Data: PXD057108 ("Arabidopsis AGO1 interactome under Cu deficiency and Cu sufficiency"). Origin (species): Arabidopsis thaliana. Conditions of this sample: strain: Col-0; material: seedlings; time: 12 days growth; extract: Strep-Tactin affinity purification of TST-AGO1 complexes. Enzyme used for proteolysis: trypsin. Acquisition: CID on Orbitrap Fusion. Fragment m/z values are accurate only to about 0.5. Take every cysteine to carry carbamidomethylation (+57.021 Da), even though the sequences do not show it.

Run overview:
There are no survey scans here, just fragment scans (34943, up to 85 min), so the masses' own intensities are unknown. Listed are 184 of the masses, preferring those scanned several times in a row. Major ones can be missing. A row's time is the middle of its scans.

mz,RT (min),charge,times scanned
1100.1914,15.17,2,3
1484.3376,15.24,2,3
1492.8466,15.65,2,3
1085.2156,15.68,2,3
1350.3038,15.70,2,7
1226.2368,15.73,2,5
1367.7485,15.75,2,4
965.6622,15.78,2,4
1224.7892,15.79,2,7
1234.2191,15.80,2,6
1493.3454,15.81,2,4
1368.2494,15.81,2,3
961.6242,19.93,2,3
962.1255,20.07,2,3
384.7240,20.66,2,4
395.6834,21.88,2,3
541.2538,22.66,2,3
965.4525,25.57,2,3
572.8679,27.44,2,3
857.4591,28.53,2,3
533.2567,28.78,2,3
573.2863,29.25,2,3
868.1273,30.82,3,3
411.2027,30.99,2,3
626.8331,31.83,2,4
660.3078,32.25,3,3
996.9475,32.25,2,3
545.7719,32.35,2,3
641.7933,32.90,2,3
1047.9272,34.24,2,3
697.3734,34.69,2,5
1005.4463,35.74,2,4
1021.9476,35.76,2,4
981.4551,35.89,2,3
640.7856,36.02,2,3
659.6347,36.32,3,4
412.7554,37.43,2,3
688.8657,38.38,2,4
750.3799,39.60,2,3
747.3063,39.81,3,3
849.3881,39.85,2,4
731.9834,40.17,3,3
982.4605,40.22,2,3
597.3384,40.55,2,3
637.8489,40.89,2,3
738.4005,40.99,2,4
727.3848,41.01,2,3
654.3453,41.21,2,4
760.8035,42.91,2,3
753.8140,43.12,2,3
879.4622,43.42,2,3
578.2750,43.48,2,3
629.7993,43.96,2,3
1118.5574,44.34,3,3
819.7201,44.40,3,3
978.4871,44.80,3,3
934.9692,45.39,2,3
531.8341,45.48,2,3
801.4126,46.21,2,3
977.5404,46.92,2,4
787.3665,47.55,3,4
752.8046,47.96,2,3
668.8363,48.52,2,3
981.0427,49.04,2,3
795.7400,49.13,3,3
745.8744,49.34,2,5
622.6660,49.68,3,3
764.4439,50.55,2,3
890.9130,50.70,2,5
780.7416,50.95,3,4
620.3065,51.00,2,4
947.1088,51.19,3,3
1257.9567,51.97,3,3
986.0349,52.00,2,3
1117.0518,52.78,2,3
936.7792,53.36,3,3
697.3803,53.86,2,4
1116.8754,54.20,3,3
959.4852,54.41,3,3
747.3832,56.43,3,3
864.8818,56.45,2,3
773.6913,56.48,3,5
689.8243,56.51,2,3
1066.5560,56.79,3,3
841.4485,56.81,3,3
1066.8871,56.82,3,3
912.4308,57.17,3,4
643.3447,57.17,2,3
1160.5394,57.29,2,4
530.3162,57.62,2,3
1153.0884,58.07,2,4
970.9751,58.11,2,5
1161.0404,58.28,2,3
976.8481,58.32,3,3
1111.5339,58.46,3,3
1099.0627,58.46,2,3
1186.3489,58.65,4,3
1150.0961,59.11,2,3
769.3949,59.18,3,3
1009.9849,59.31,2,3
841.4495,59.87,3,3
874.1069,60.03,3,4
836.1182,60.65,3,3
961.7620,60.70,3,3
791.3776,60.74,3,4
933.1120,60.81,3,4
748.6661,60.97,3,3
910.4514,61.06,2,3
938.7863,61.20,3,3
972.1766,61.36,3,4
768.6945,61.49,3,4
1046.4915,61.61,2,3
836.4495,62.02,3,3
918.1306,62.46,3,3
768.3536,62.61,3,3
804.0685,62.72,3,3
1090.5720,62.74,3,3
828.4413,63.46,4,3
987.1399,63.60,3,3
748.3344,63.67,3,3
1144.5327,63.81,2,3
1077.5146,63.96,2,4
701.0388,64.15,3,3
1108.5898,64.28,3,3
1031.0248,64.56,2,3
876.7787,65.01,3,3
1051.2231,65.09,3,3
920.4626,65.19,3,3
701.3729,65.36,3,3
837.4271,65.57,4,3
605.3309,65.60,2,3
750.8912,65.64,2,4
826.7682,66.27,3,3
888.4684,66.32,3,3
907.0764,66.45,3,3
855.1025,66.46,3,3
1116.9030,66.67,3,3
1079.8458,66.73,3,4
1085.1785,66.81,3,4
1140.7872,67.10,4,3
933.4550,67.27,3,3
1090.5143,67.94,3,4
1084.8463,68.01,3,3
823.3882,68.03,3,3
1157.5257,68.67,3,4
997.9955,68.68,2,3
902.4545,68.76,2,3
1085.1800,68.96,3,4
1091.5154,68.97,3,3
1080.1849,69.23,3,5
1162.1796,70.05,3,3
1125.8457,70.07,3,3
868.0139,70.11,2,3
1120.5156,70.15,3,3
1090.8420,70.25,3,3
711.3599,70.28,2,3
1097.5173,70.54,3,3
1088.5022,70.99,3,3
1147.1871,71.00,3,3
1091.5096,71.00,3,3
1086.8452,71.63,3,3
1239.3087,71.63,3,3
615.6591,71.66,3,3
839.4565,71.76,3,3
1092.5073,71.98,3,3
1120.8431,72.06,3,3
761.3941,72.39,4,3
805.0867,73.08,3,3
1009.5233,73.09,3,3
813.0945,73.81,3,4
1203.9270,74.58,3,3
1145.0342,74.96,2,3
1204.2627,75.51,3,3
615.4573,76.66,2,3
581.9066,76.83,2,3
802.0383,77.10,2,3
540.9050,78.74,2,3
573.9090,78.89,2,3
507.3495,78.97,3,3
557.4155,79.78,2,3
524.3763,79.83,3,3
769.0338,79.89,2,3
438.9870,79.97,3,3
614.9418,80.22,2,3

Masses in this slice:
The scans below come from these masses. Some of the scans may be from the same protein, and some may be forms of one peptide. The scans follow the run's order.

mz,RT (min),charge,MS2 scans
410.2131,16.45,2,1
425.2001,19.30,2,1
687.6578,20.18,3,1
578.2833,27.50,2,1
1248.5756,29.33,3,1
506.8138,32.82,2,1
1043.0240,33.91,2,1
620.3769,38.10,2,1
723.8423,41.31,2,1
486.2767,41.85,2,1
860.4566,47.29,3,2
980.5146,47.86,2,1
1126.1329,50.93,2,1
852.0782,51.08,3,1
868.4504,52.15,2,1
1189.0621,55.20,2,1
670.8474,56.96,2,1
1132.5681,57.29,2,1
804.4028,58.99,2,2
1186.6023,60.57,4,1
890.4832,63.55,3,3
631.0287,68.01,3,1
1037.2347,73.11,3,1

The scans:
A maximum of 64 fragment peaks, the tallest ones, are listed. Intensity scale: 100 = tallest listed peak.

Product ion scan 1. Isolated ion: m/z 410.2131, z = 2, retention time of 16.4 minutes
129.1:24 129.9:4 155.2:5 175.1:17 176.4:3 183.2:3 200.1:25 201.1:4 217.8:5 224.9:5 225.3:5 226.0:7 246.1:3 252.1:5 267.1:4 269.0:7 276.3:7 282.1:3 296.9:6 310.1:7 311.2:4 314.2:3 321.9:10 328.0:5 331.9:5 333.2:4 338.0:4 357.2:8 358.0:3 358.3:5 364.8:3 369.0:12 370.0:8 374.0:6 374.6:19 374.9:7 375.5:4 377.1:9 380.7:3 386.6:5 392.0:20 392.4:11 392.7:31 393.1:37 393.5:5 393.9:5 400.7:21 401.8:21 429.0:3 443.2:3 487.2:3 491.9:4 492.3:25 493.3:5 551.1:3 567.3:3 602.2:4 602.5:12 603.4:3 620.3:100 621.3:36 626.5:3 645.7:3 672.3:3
Suggested sequence: AKQDMAR
Assignment confidence: 0.95
Protein: Keratin, type II cytoskeletal 5 (KRT5, P13647, Homo sapiens) (or a close relative), a common contaminant
Fragment matches: y1 = 175.1, b2-NH3 = 183.2, b2 = 200.1, y2 = 246.1, b3-H2O = 310.1, y6++ = 374.6, y3 = 377.1, b4 = 443.2, y4 = 492.3, y4 isotope = 493.3, y5 = 620.3, y5 isotope = 621.3

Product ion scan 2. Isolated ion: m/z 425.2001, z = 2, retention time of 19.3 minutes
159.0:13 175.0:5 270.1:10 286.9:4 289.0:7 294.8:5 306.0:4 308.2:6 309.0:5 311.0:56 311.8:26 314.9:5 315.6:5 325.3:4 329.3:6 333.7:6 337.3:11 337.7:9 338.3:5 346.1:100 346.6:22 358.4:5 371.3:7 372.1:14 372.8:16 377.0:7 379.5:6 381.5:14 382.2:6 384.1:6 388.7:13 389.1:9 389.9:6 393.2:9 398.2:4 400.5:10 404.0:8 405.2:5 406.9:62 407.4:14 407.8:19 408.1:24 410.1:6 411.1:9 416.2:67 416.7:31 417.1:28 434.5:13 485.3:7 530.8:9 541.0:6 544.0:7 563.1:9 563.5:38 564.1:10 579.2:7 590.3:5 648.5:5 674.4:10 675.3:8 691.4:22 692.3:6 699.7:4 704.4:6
Suggested sequence: SAQEQMR
Assignment confidence: 0.99
Protein: ER membrane protein complex subunit 7 homolog (At4g32130, Q8VY97)
Fragment matches: b2 = 159.0, y1 = 175.0, b3-NH3 = 270.1, y5++ = 346.1, b4-H2O = 398.2, parent-H2O++ = 416.7, y3 = 434.5, y4 = 563.5, y5-NH3 = 674.4, y5 = 691.4, y5 isotope = 692.3

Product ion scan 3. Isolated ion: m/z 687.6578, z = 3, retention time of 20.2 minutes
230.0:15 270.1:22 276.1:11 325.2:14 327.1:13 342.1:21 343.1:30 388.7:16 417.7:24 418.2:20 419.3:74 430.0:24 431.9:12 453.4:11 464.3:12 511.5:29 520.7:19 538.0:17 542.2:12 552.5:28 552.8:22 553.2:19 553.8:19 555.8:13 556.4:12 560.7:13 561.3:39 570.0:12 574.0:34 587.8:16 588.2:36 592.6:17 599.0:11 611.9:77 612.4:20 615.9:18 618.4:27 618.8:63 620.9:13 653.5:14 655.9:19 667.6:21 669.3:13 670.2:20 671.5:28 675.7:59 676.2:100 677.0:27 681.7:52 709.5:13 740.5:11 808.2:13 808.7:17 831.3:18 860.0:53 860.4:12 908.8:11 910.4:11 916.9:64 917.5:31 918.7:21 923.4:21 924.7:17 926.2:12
Suggested sequence: EVNGGSTHKEVDDTQSTTR
Assignment confidence: 0.99
Protein: KH domain-containing protein (At1g33680, Q0WLY0)
Fragment matches: y2 = 276.1, b3-H2O = 325.2, b3 = 343.1, y4 = 464.3, b11++ = 570.0, y16+++ = 574.0, y17+++ = 611.9, parent-H2O+++ = 681.7, y7 = 808.2, y15++ = 831.3, y16++ = 860.0, b9 = 910.4, y17++ = 916.9, y8 = 923.4

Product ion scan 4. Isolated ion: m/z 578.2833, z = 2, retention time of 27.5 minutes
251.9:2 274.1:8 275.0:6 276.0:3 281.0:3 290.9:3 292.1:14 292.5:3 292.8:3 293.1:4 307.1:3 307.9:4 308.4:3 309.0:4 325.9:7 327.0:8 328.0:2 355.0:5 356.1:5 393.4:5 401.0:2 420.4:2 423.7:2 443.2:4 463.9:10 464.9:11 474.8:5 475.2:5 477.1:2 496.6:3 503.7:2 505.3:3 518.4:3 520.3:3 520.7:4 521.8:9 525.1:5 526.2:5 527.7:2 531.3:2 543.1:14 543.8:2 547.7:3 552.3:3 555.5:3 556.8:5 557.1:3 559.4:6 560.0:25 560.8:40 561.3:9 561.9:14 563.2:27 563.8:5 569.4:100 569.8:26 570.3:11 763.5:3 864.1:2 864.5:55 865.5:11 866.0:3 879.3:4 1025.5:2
Suggested sequence: YQTEDVTATK
Assignment confidence: 0.95
Protein: DEAD-box ATP-dependent RNA helicase 6 (RH6, Q94BV4)
Fragment matches: b2-H2O = 274.1, b2 = 292.1, y4 = 420.4, b4-NH3 = 505.3, parent-H2O++ = 569.4, y7 = 763.5, y8 = 864.5, y8 isotope = 865.5

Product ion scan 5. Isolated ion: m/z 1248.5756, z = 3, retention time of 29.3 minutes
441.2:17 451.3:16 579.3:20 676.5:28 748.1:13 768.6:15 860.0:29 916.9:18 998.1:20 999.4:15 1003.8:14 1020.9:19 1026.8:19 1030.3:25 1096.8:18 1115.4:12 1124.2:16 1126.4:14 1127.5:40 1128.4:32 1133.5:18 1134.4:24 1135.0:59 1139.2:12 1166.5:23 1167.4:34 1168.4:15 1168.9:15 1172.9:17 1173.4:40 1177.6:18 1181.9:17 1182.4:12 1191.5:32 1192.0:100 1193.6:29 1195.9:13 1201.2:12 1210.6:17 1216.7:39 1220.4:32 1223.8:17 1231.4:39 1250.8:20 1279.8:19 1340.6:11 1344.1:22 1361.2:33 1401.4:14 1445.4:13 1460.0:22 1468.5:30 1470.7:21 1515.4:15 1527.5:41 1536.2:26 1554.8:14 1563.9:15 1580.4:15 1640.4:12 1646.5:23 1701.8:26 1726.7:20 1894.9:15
Relative to scan 3, the neutral mass is about 1682.75 Da heavier. Shared peaks include scan 3's y17++. Shifted by that mass, divided by the ion's charge: scan 3's y16+++ to 1135.0 (y32+++ here), y17+++ to 1172.9 (y33+++ here).
Suggested sequence: EVNGSVSHDEIGDESKEVNGGSTHKEVDDTQSTTR
Assignment confidence: 0.90
Protein: KH domain-containing protein (At1g33680, Q0WLY0)
Fragment matches: y16++ or y24+++ = 860.0, y17++ = 916.9, y10-H2O = 1133.5, y32+++ = 1135.0, b11 = 1167.4, b11 isotope = 1168.4, y33+++ = 1172.9, b14 = 1468.5, y28++ = 1536.2, y16-NH3 or y32++ = 1701.8

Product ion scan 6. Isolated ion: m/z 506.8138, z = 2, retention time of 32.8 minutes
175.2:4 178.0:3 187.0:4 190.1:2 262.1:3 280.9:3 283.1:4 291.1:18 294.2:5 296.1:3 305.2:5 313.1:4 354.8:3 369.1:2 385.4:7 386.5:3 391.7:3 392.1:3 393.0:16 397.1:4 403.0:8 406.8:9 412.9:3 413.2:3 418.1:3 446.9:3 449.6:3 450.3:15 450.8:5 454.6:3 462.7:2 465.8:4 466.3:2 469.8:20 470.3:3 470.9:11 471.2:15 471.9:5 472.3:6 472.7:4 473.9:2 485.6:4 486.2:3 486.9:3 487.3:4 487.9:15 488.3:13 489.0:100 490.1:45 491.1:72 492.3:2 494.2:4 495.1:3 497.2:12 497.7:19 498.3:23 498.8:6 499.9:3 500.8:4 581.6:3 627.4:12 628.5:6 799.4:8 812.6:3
Suggested sequence: LSGKELPIR
Assignment confidence: 0.99
Protein: ATP-citrate synthase alpha chain protein 1 (ACLA-1, Q9SGY2)
Fragment matches: y1 = 175.2, y3 = 385.4, y7++ = 406.8, y8++ = 450.3, b5-H2O = 497.2, parent-H2O++ = 497.7, y5 = 627.4, y7 = 812.6

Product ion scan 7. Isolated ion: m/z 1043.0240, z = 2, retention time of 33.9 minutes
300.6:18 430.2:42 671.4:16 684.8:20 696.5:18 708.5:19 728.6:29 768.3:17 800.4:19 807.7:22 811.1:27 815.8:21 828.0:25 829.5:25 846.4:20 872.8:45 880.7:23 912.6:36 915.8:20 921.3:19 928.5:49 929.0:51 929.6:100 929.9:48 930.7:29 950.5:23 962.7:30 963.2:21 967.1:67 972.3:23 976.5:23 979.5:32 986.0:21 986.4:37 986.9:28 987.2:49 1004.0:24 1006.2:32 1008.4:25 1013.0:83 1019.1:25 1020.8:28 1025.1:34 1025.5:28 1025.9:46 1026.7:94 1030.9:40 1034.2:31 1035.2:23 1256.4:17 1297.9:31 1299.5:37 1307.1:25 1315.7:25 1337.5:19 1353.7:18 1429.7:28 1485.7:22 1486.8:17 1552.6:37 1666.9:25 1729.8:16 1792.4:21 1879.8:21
Suggested sequence: KLDENGNGLNTNGGGTIGPTR
Assignment confidence: 0.90
Protein: UBP1-associated protein 2C (UBA2C, Q9LKA4)
Fragment matches: y4 = 430.2, a8 or y17++ = 800.4, y9 = 815.8, y10 = 929.6, y11 = 1030.9, parent-H2O++ = 1034.2, y16 = 1485.7, y16 isotope = 1486.8

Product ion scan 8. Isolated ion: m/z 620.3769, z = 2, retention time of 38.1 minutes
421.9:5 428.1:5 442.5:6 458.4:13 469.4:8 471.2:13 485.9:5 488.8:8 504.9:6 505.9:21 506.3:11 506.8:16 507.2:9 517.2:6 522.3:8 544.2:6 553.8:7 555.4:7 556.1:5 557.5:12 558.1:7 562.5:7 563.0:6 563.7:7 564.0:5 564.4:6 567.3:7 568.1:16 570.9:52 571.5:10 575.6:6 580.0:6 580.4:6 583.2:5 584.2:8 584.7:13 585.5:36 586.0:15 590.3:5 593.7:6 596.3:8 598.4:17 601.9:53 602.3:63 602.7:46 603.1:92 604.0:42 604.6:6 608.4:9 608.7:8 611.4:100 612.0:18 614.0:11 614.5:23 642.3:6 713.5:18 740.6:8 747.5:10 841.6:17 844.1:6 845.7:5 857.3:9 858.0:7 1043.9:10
Suggested sequence: VPSDKVGVIIGR
Assignment confidence: 0.99
Protein: KH domain-containing protein (At1g33680, Q0WLY0)
Fragment matches: y4 = 458.4, y10++ = 522.3, y5 = 557.5, y11++ = 570.9, a6 = 598.4, b6-H2O = 608.4, parent-H2O++ = 611.4, y6 = 614.5, y7 = 713.5, y8 = 841.6

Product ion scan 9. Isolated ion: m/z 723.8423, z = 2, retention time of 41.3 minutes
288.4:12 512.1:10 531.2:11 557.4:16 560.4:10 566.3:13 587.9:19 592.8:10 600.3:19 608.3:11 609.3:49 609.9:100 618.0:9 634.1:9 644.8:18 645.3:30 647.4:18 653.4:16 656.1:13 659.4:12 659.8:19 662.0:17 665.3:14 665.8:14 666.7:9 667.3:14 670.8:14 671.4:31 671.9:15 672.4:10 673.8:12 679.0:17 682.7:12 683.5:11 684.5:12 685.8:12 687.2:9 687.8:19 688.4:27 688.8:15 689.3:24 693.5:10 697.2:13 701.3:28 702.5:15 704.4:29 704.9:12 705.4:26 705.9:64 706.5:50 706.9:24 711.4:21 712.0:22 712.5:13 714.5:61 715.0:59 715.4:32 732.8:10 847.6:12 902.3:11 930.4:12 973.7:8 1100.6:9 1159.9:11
Suggested sequence: NKDELQSDGLDNV
Assignment confidence: 0.90
Protein: Rhomboid-like protein 19 (RBL19, Q8LF05)
Fragment matches: b5 = 600.3, y7-H2O = 701.3, y7-H2O isotope = 702.5, b6-NH3 = 711.4, parent-H2O++ = 714.5, b8 = 930.4, b10 = 1100.6

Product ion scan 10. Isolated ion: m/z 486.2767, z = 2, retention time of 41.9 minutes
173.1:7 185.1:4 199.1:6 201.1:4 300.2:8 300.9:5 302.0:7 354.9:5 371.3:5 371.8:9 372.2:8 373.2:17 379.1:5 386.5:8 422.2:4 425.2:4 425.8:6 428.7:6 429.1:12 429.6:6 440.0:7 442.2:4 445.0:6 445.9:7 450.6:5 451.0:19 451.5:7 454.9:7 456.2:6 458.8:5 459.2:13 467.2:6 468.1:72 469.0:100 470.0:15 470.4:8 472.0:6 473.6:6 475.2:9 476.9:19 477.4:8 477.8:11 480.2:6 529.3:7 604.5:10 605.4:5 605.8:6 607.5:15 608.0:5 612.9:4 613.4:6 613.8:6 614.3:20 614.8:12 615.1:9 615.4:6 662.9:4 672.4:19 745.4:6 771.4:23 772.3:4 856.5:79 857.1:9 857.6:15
Suggested sequence: SLVALEDKP
Assignment confidence: 0.95
Protein: Uncharacterized protein At3g15351 (At3g15351, Q84WR6)
Fragment matches: a2 = 173.1, b2 = 201.1, b3 = 300.2, b4 = 371.3, y7++ = 386.5, b6 = 613.4, y6 = 672.4, y7 = 771.4, y7 isotope = 772.3, b8 = 856.5

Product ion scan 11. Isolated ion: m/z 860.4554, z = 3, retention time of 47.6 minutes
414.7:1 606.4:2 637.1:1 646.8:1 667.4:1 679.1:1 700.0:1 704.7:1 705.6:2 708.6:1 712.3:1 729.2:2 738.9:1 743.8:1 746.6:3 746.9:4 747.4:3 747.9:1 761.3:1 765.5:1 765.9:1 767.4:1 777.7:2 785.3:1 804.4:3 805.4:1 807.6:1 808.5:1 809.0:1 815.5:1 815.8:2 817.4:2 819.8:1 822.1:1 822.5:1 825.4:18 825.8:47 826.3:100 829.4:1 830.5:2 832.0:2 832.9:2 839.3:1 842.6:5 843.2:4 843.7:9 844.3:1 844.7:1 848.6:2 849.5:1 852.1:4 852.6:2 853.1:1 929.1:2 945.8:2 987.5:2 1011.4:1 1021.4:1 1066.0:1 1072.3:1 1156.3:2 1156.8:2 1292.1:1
Suggested sequence: SLIGSTEPIYILDGNNRVAYDLR
Assignment confidence: 0.60
Protein: hypothetical protein (AT9943_LOCUS8024, A0A7G2EG42), if the peptide is right
Fragment matches: y22-H2O+++ = 825.8

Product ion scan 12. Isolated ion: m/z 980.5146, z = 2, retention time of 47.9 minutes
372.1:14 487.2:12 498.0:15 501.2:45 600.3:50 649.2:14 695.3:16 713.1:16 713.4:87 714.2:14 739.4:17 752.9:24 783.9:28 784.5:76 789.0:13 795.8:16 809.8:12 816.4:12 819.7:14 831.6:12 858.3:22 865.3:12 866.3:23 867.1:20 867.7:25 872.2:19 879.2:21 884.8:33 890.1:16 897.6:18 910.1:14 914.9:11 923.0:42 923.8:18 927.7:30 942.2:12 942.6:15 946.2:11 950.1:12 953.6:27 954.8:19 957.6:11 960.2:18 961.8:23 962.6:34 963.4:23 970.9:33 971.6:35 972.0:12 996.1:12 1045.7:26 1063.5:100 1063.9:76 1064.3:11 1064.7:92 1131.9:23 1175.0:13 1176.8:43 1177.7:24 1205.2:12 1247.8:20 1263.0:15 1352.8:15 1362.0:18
Suggested sequence: [Acetyl]-AEEEVIAIPVQPSDHKR
Assignment confidence: 0.99
Protein: KH domain-containing protein (At1g33680, Q0WLY0)
Fragment matches: b3 = 372.1, b4 = 501.2, b5 = 600.3, b6-H2O = 695.3, b6 = 713.4, y6 = 739.4, b7 = 784.5, y7 = 867.7, b8 = 897.6, parent-H2O++ = 971.6, y9 = 1063.5, y10 = 1176.8, y10 isotope = 1177.7, y11 = 1247.8

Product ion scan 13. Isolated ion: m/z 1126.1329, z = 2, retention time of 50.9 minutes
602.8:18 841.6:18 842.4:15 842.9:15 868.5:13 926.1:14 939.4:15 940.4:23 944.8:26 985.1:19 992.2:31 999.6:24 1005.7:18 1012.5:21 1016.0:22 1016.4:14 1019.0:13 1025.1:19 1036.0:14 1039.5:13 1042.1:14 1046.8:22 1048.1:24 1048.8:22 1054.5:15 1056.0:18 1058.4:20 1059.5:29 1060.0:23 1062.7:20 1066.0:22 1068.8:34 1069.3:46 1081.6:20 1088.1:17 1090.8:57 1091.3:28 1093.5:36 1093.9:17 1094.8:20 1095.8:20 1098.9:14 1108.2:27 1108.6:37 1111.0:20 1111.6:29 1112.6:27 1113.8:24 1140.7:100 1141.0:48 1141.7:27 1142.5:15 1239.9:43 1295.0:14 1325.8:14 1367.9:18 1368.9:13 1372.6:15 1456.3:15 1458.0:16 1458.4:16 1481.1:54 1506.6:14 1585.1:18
Suggested sequence: GVPEQMEIKVPSDKVGVIIGR
Assignment confidence: 0.90
Protein: KH domain-containing protein (At1g33680, Q0WLY0)
Fragment matches: y8 = 841.6, b9 = 1012.5, b10 = 1111.6, y11 = 1140.7, y12 = 1239.9, y13 = 1367.9, y13 isotope = 1368.9, y14 = 1481.1

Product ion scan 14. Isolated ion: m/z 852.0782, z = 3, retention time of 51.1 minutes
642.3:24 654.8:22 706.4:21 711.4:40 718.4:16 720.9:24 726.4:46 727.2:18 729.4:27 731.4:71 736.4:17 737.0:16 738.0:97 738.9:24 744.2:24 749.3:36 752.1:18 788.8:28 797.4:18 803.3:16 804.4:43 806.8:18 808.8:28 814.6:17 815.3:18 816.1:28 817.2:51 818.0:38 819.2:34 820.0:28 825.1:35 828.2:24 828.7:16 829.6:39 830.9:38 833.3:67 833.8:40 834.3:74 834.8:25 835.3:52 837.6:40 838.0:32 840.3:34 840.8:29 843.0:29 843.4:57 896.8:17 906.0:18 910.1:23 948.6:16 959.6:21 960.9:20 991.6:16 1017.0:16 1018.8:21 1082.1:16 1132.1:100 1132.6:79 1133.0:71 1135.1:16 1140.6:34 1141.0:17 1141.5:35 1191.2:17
Suggested sequence: YQTEDVTATKGNEFEDYFLKR
Assignment confidence: 0.90
Protein: DEAD-box ATP-dependent RNA helicase 6 (RH6, Q94BV4)
Fragment matches: b12++ = 654.8, b6-H2O = 718.4, y5 = 726.4, y5 isotope = 727.2, b6 = 736.4, y15++ = 910.1, y16++ = 959.6, y17++ = 1017.0, y19++ = 1132.1

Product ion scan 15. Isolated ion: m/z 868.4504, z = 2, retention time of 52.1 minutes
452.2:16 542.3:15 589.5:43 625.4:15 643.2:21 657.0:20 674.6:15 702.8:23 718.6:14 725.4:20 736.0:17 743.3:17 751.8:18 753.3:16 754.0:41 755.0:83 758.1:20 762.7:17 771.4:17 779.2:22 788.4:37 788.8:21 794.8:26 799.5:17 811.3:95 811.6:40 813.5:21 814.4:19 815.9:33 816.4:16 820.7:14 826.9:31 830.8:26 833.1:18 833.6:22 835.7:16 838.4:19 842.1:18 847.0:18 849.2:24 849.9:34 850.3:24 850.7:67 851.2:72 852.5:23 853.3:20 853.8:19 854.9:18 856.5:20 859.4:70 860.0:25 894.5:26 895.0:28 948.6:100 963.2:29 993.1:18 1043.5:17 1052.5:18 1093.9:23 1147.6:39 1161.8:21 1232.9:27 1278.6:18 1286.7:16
Suggested sequence: KIYVANVPFDMPADR
Assignment confidence: 0.90
Protein: UBP1-associated protein 2C (UBA2C, Q9LKA4)
Fragment matches: y5 = 589.5, b7-NH3 = 771.4, b7 = 788.4, y7 = 851.2, parent-H2O++ = 859.4, y8 = 948.6, b10 = 1147.6, b11 = 1278.6

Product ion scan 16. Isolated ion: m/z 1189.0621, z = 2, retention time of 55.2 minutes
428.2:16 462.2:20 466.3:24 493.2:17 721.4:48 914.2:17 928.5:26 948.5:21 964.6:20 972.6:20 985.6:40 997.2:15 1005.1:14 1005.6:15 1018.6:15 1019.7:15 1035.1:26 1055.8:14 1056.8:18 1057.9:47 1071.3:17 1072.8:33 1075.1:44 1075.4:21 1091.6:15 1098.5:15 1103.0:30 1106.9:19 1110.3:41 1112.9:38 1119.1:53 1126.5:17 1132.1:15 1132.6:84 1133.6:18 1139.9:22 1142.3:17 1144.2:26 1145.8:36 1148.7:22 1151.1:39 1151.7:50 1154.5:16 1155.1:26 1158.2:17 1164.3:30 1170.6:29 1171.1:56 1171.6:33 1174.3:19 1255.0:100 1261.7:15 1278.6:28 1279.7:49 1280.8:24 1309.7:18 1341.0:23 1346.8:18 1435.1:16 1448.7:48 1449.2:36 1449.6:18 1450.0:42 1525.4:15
Suggested sequence: LDDEAVDGLGIGGTVENSGDVESK isolated at M+1
Assignment confidence: 0.40
Other possibilities: IDDEAVDGLGIGGTVENSGDVESK isolated at M+1 (0.40)
Protein: KH domain-containing protein (At1g33680, Q0WLY0), if the peptide is right
Fragment matches (best match): y4 = 462.2, y7 = 721.4, b9 = 928.5, y9 = 964.6, b10 = 985.6, b11 = 1098.5, y23++ = 1132.1, y13 = 1278.6, y15 = 1448.7

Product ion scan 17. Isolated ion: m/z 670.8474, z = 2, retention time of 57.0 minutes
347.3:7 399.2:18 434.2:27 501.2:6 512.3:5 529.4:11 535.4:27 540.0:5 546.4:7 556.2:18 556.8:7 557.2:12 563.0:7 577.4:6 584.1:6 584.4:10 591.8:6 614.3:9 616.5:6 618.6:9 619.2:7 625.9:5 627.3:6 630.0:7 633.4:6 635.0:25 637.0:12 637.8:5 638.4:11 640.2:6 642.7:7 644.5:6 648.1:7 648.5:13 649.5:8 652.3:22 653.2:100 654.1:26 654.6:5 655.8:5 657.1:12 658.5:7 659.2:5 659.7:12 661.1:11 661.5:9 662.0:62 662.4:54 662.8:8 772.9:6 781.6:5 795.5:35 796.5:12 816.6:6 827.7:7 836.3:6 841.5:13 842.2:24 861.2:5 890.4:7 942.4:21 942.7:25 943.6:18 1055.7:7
Suggested sequence: NGNLFFLTSAEK
Assignment confidence: 0.99
Protein: Prefoldin chaperone subunit family protein (C24_LOCUS3924, A0A5S9WNC9)
Fragment matches: y3 = 347.3, b4 = 399.2, y4 = 434.2, b5-NH3 = 529.4, y5 = 535.4, b5 = 546.4, y6 = 648.5, parent-H2O++ = 662.0, y7 = 795.5, y7 isotope = 796.5, b8-NH3 = 890.4, y8 = 942.7, y8 isotope = 943.6, y9 = 1055.7

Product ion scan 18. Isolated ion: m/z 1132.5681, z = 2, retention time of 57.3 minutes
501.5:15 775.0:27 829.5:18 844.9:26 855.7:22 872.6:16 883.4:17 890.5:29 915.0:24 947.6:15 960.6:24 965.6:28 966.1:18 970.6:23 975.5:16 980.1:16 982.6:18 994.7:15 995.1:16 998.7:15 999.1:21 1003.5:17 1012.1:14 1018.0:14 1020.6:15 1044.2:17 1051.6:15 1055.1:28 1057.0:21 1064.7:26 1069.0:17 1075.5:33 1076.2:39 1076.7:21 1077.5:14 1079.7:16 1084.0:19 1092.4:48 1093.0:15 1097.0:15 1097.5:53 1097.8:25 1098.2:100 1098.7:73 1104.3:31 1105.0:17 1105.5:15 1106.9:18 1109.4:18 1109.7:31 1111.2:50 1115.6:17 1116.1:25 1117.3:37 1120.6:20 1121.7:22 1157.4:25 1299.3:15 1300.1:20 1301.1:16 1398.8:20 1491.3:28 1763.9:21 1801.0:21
Suggested sequence: SYADNMSDIGKINPDAALAIGK
Assignment confidence: 0.50
Protein: Protein RRC1 (RRC1, Q9C5J3), if the peptide is right
Fragment matches: y5 = 501.5, y9 = 855.7, b17 = 1763.9

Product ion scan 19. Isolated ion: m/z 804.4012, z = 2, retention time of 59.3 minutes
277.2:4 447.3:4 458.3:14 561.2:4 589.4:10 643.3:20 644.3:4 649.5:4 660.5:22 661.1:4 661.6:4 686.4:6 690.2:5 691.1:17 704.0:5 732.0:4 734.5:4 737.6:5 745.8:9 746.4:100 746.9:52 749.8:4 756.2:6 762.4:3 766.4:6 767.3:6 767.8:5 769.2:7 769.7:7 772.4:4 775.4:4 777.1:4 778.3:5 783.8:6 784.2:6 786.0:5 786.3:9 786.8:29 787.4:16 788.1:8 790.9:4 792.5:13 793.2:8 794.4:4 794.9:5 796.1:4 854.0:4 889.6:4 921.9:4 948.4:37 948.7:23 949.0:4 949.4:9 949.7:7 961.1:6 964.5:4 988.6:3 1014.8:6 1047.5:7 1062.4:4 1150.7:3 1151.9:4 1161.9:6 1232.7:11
Against scan 15, this peptide measures about 128.10 Da lighter. Recurring here: that scan's y5 and y8. Moved by the same mass: that scan's b7 to 660.5 (b6 here), b11 to 1150.7 (b10 here).
Suggested sequence: IYVANVPFDMPADR
Assignment confidence: 0.99
Protein: UBP1-associated protein 2C (UBA2C, Q9LKA4)
Fragment matches: b2 = 277.2, b4 = 447.3, y4 = 458.3, y5 = 589.4, b6-NH3 = 643.3, b6-NH3 isotope = 644.3, b6 = 660.5, y6-H2O = 686.4, y8 = 948.4, y9 = 1047.5, b10 = 1150.7, y11 = 1232.7

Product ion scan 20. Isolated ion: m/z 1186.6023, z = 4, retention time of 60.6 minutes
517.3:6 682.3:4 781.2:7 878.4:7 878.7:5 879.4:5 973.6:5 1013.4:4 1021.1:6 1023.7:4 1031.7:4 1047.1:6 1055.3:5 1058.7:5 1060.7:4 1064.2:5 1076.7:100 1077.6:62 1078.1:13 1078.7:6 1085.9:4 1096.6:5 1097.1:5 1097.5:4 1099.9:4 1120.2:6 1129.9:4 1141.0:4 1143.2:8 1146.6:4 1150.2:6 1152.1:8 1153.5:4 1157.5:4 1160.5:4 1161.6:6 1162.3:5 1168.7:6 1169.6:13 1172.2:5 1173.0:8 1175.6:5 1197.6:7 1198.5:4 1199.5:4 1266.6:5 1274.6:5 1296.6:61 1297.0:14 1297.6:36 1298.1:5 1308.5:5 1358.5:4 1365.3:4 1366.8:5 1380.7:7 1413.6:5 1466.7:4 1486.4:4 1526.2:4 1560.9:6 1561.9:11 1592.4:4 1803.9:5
Suggested sequence: no reliable match

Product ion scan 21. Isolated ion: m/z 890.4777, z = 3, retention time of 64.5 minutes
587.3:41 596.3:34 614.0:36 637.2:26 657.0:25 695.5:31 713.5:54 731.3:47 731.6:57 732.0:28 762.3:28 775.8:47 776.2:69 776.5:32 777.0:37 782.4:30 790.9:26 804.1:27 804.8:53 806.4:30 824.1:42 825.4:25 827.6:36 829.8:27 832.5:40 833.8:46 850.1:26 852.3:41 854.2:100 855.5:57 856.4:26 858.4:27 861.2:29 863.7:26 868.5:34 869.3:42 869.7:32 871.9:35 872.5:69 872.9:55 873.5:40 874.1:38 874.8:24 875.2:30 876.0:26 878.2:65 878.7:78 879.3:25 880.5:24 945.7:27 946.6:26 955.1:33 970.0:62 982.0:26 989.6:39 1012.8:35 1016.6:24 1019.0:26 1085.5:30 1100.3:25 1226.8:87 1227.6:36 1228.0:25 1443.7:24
Suggested sequence: GFEKPSPIQ[Deamidated]EESIPIALTGSDILAR
Assignment confidence: 0.75
Protein: DEAD-box ATP-dependent RNA helicase 6 (RH6, Q94BV4) (or a close relative), if the peptide is right
Fragment matches: y5 = 587.3, y12++ = 614.0, b12-H2O++ = 657.0, y7 = 731.6, b15++ = 827.6, y8 = 832.5, y24+++ = 871.9, y9 = 945.7, b18++ = 970.0, y19++ = 1012.8, y10 = 1016.6, y12 = 1226.8, b13 = 1443.7

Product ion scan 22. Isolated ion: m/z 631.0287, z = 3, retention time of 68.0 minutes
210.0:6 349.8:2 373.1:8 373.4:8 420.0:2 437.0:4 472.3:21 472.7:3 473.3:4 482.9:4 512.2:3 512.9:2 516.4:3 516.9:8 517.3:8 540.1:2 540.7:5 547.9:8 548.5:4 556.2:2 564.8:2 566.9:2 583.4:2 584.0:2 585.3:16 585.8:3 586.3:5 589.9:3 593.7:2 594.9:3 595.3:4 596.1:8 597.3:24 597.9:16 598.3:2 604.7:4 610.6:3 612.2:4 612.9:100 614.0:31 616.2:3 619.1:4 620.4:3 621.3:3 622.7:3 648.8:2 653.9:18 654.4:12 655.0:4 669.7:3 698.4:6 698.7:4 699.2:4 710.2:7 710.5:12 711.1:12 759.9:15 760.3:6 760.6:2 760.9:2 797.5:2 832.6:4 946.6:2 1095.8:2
Suggested sequence: IDPENNVIQAVILVPTR
Assignment confidence: 0.90
Protein: DEAD-box ATP-dependent RNA helicase 6 (RH6, Q94BV4)
Fragment matches: y4 = 472.3, b9++ = 512.2, b10++ = 547.9, y5 = 585.3, y11-H2O++ = 596.1, b11++ = 597.3, b12++ = 653.9, y6 = 698.4, b13++ = 710.5, b14++ = 759.9, y7 = 797.5

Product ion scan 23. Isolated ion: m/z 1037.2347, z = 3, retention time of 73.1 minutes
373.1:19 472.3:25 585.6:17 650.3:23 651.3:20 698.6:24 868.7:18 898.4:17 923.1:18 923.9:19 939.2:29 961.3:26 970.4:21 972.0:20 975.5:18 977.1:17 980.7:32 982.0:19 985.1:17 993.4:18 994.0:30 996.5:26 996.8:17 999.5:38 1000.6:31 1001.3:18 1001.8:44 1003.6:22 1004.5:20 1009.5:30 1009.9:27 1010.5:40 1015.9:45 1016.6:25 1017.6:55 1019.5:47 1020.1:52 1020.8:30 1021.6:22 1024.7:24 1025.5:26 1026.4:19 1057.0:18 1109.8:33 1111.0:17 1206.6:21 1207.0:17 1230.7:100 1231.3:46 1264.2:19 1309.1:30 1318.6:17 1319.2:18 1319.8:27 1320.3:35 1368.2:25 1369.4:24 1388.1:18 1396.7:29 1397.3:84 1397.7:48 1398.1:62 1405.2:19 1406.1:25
Suggested sequence: TGAFCIPTLEKIDPENNVIQAVILVPTR isolated at M+1
Assignment confidence: 0.20
Other possibilities: TGAFCIPTLEKIDPENN[Deamidated]VIQAVILVPTR (0.20); TGAFCIPTLEKIDPEN[Deamidated]NVIQAVILVPTR (0.20); TGAFCIPTLEKIDPENNVIQ[Deamidated]AVILVPTR (0.20)
Protein: DEAD-box ATP-dependent RNA helicase 6 (RH6, Q94BV4)
Fragment matches (best match): y3 = 373.1, y4 = 472.3, y5 = 585.6, b6 = 650.3, y6 = 698.6, y8 = 868.7, b9 = 961.3, y9 = 996.5, y18++ = 1010.5, b19++ = 1057.0, y10 = 1109.8, y10 isotope = 1111.0, b22++ = 1206.6, b24++ = 1319.2

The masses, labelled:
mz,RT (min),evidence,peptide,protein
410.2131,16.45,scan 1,AKQDMAR,"KRT5 of Homo sapiens (or a close relative), a contaminant"
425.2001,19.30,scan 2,SAQEQMR,At4g32130
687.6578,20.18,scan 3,EVNGGSTHKEVDDTQSTTR,KH domain-containing protein (Q0WLY0)
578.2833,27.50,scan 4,YQTEDVTATK,RH6
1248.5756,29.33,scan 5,EVNGSVSHDEIGDESKEVNGGSTHKEVDDTQSTTR,KH domain-containing protein (Q0WLY0)
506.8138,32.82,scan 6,LSGKELPIR,ACLA-1
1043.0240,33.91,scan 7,KLDENGNGLNTNGGGTIGPTR,UBA2C
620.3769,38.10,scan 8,VPSDKVGVIIGR,KH domain-containing protein (Q0WLY0)
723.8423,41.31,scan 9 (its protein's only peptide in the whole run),NKDELQSDGLDNV,RBL19 (rests on one peptide)
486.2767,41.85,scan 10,SLVALEDKP,Uncharacterized protein At3g15351 (Q84WR6)
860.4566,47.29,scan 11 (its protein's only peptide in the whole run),SLIGSTEPIYILDGNNRVAYDLR (uncertain),"hypothetical protein (A0A7G2EG42), if the peptide is right (rests on one peptide)"
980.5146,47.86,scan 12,[Acetyl]-AEEEVIAIPVQPSDHKR,KH domain-containing protein (Q0WLY0)
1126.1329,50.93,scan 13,GVPEQMEIKVPSDKVGVIIGR,KH domain-containing protein (Q0WLY0)
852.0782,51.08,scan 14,YQTEDVTATKGNEFEDYFLKR,RH6
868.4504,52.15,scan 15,KIYVANVPFDMPADR,UBA2C
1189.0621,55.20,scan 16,LDDEAVDGLGIGGTVENSGDVESK isolated at M+1 (only a guess),"KH domain-containing protein (Q0WLY0), if the peptide is right"
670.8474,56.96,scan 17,NGNLFFLTSAEK,Prefoldin chaperone subunit family protein (A0A5S9WNC9)
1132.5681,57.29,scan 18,SYADNMSDIGKINPDAALAIGK (only a guess),"RRC1, if the peptide is right"
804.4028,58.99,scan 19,IYVANVPFDMPADR,UBA2C
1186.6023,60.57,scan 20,not assigned,-
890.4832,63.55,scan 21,GFEKPSPIQ[Deamidated]EESIPIALTGSDILAR (uncertain),"RH6 (or a close relative), if the peptide is right"
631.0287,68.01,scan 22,IDPENNVIQAVILVPTR,RH6
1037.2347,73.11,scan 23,TGAFCIPTLEKIDPENNVIQAVILVPTR isolated at M+1 (modification uncertain),RH6

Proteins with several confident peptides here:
- Scans 3, 5, 8, 12 and 13: 5 peptides of KH domain-containing protein (At1g33680, Q0WLY0). These scans cover residues 2-18, 200-234 and 317-337 of its 763 residues. Scan 16 may belong here too.
- Scans 4, 14, 22 and 23: 4 peptides of DEAD-box ATP-dependent RNA helicase 6 (RH6, Q94BV4). These scans cover residues 143-163 and 205-232 of its 528 residues. Scan 21 may belong here too.
- Scans 7, 15 and 19: 3 peptides of UBP1-associated protein 2C (UBA2C, Q9LKA4). These scans cover residues 8-28 and 168-182 of its 404 residues.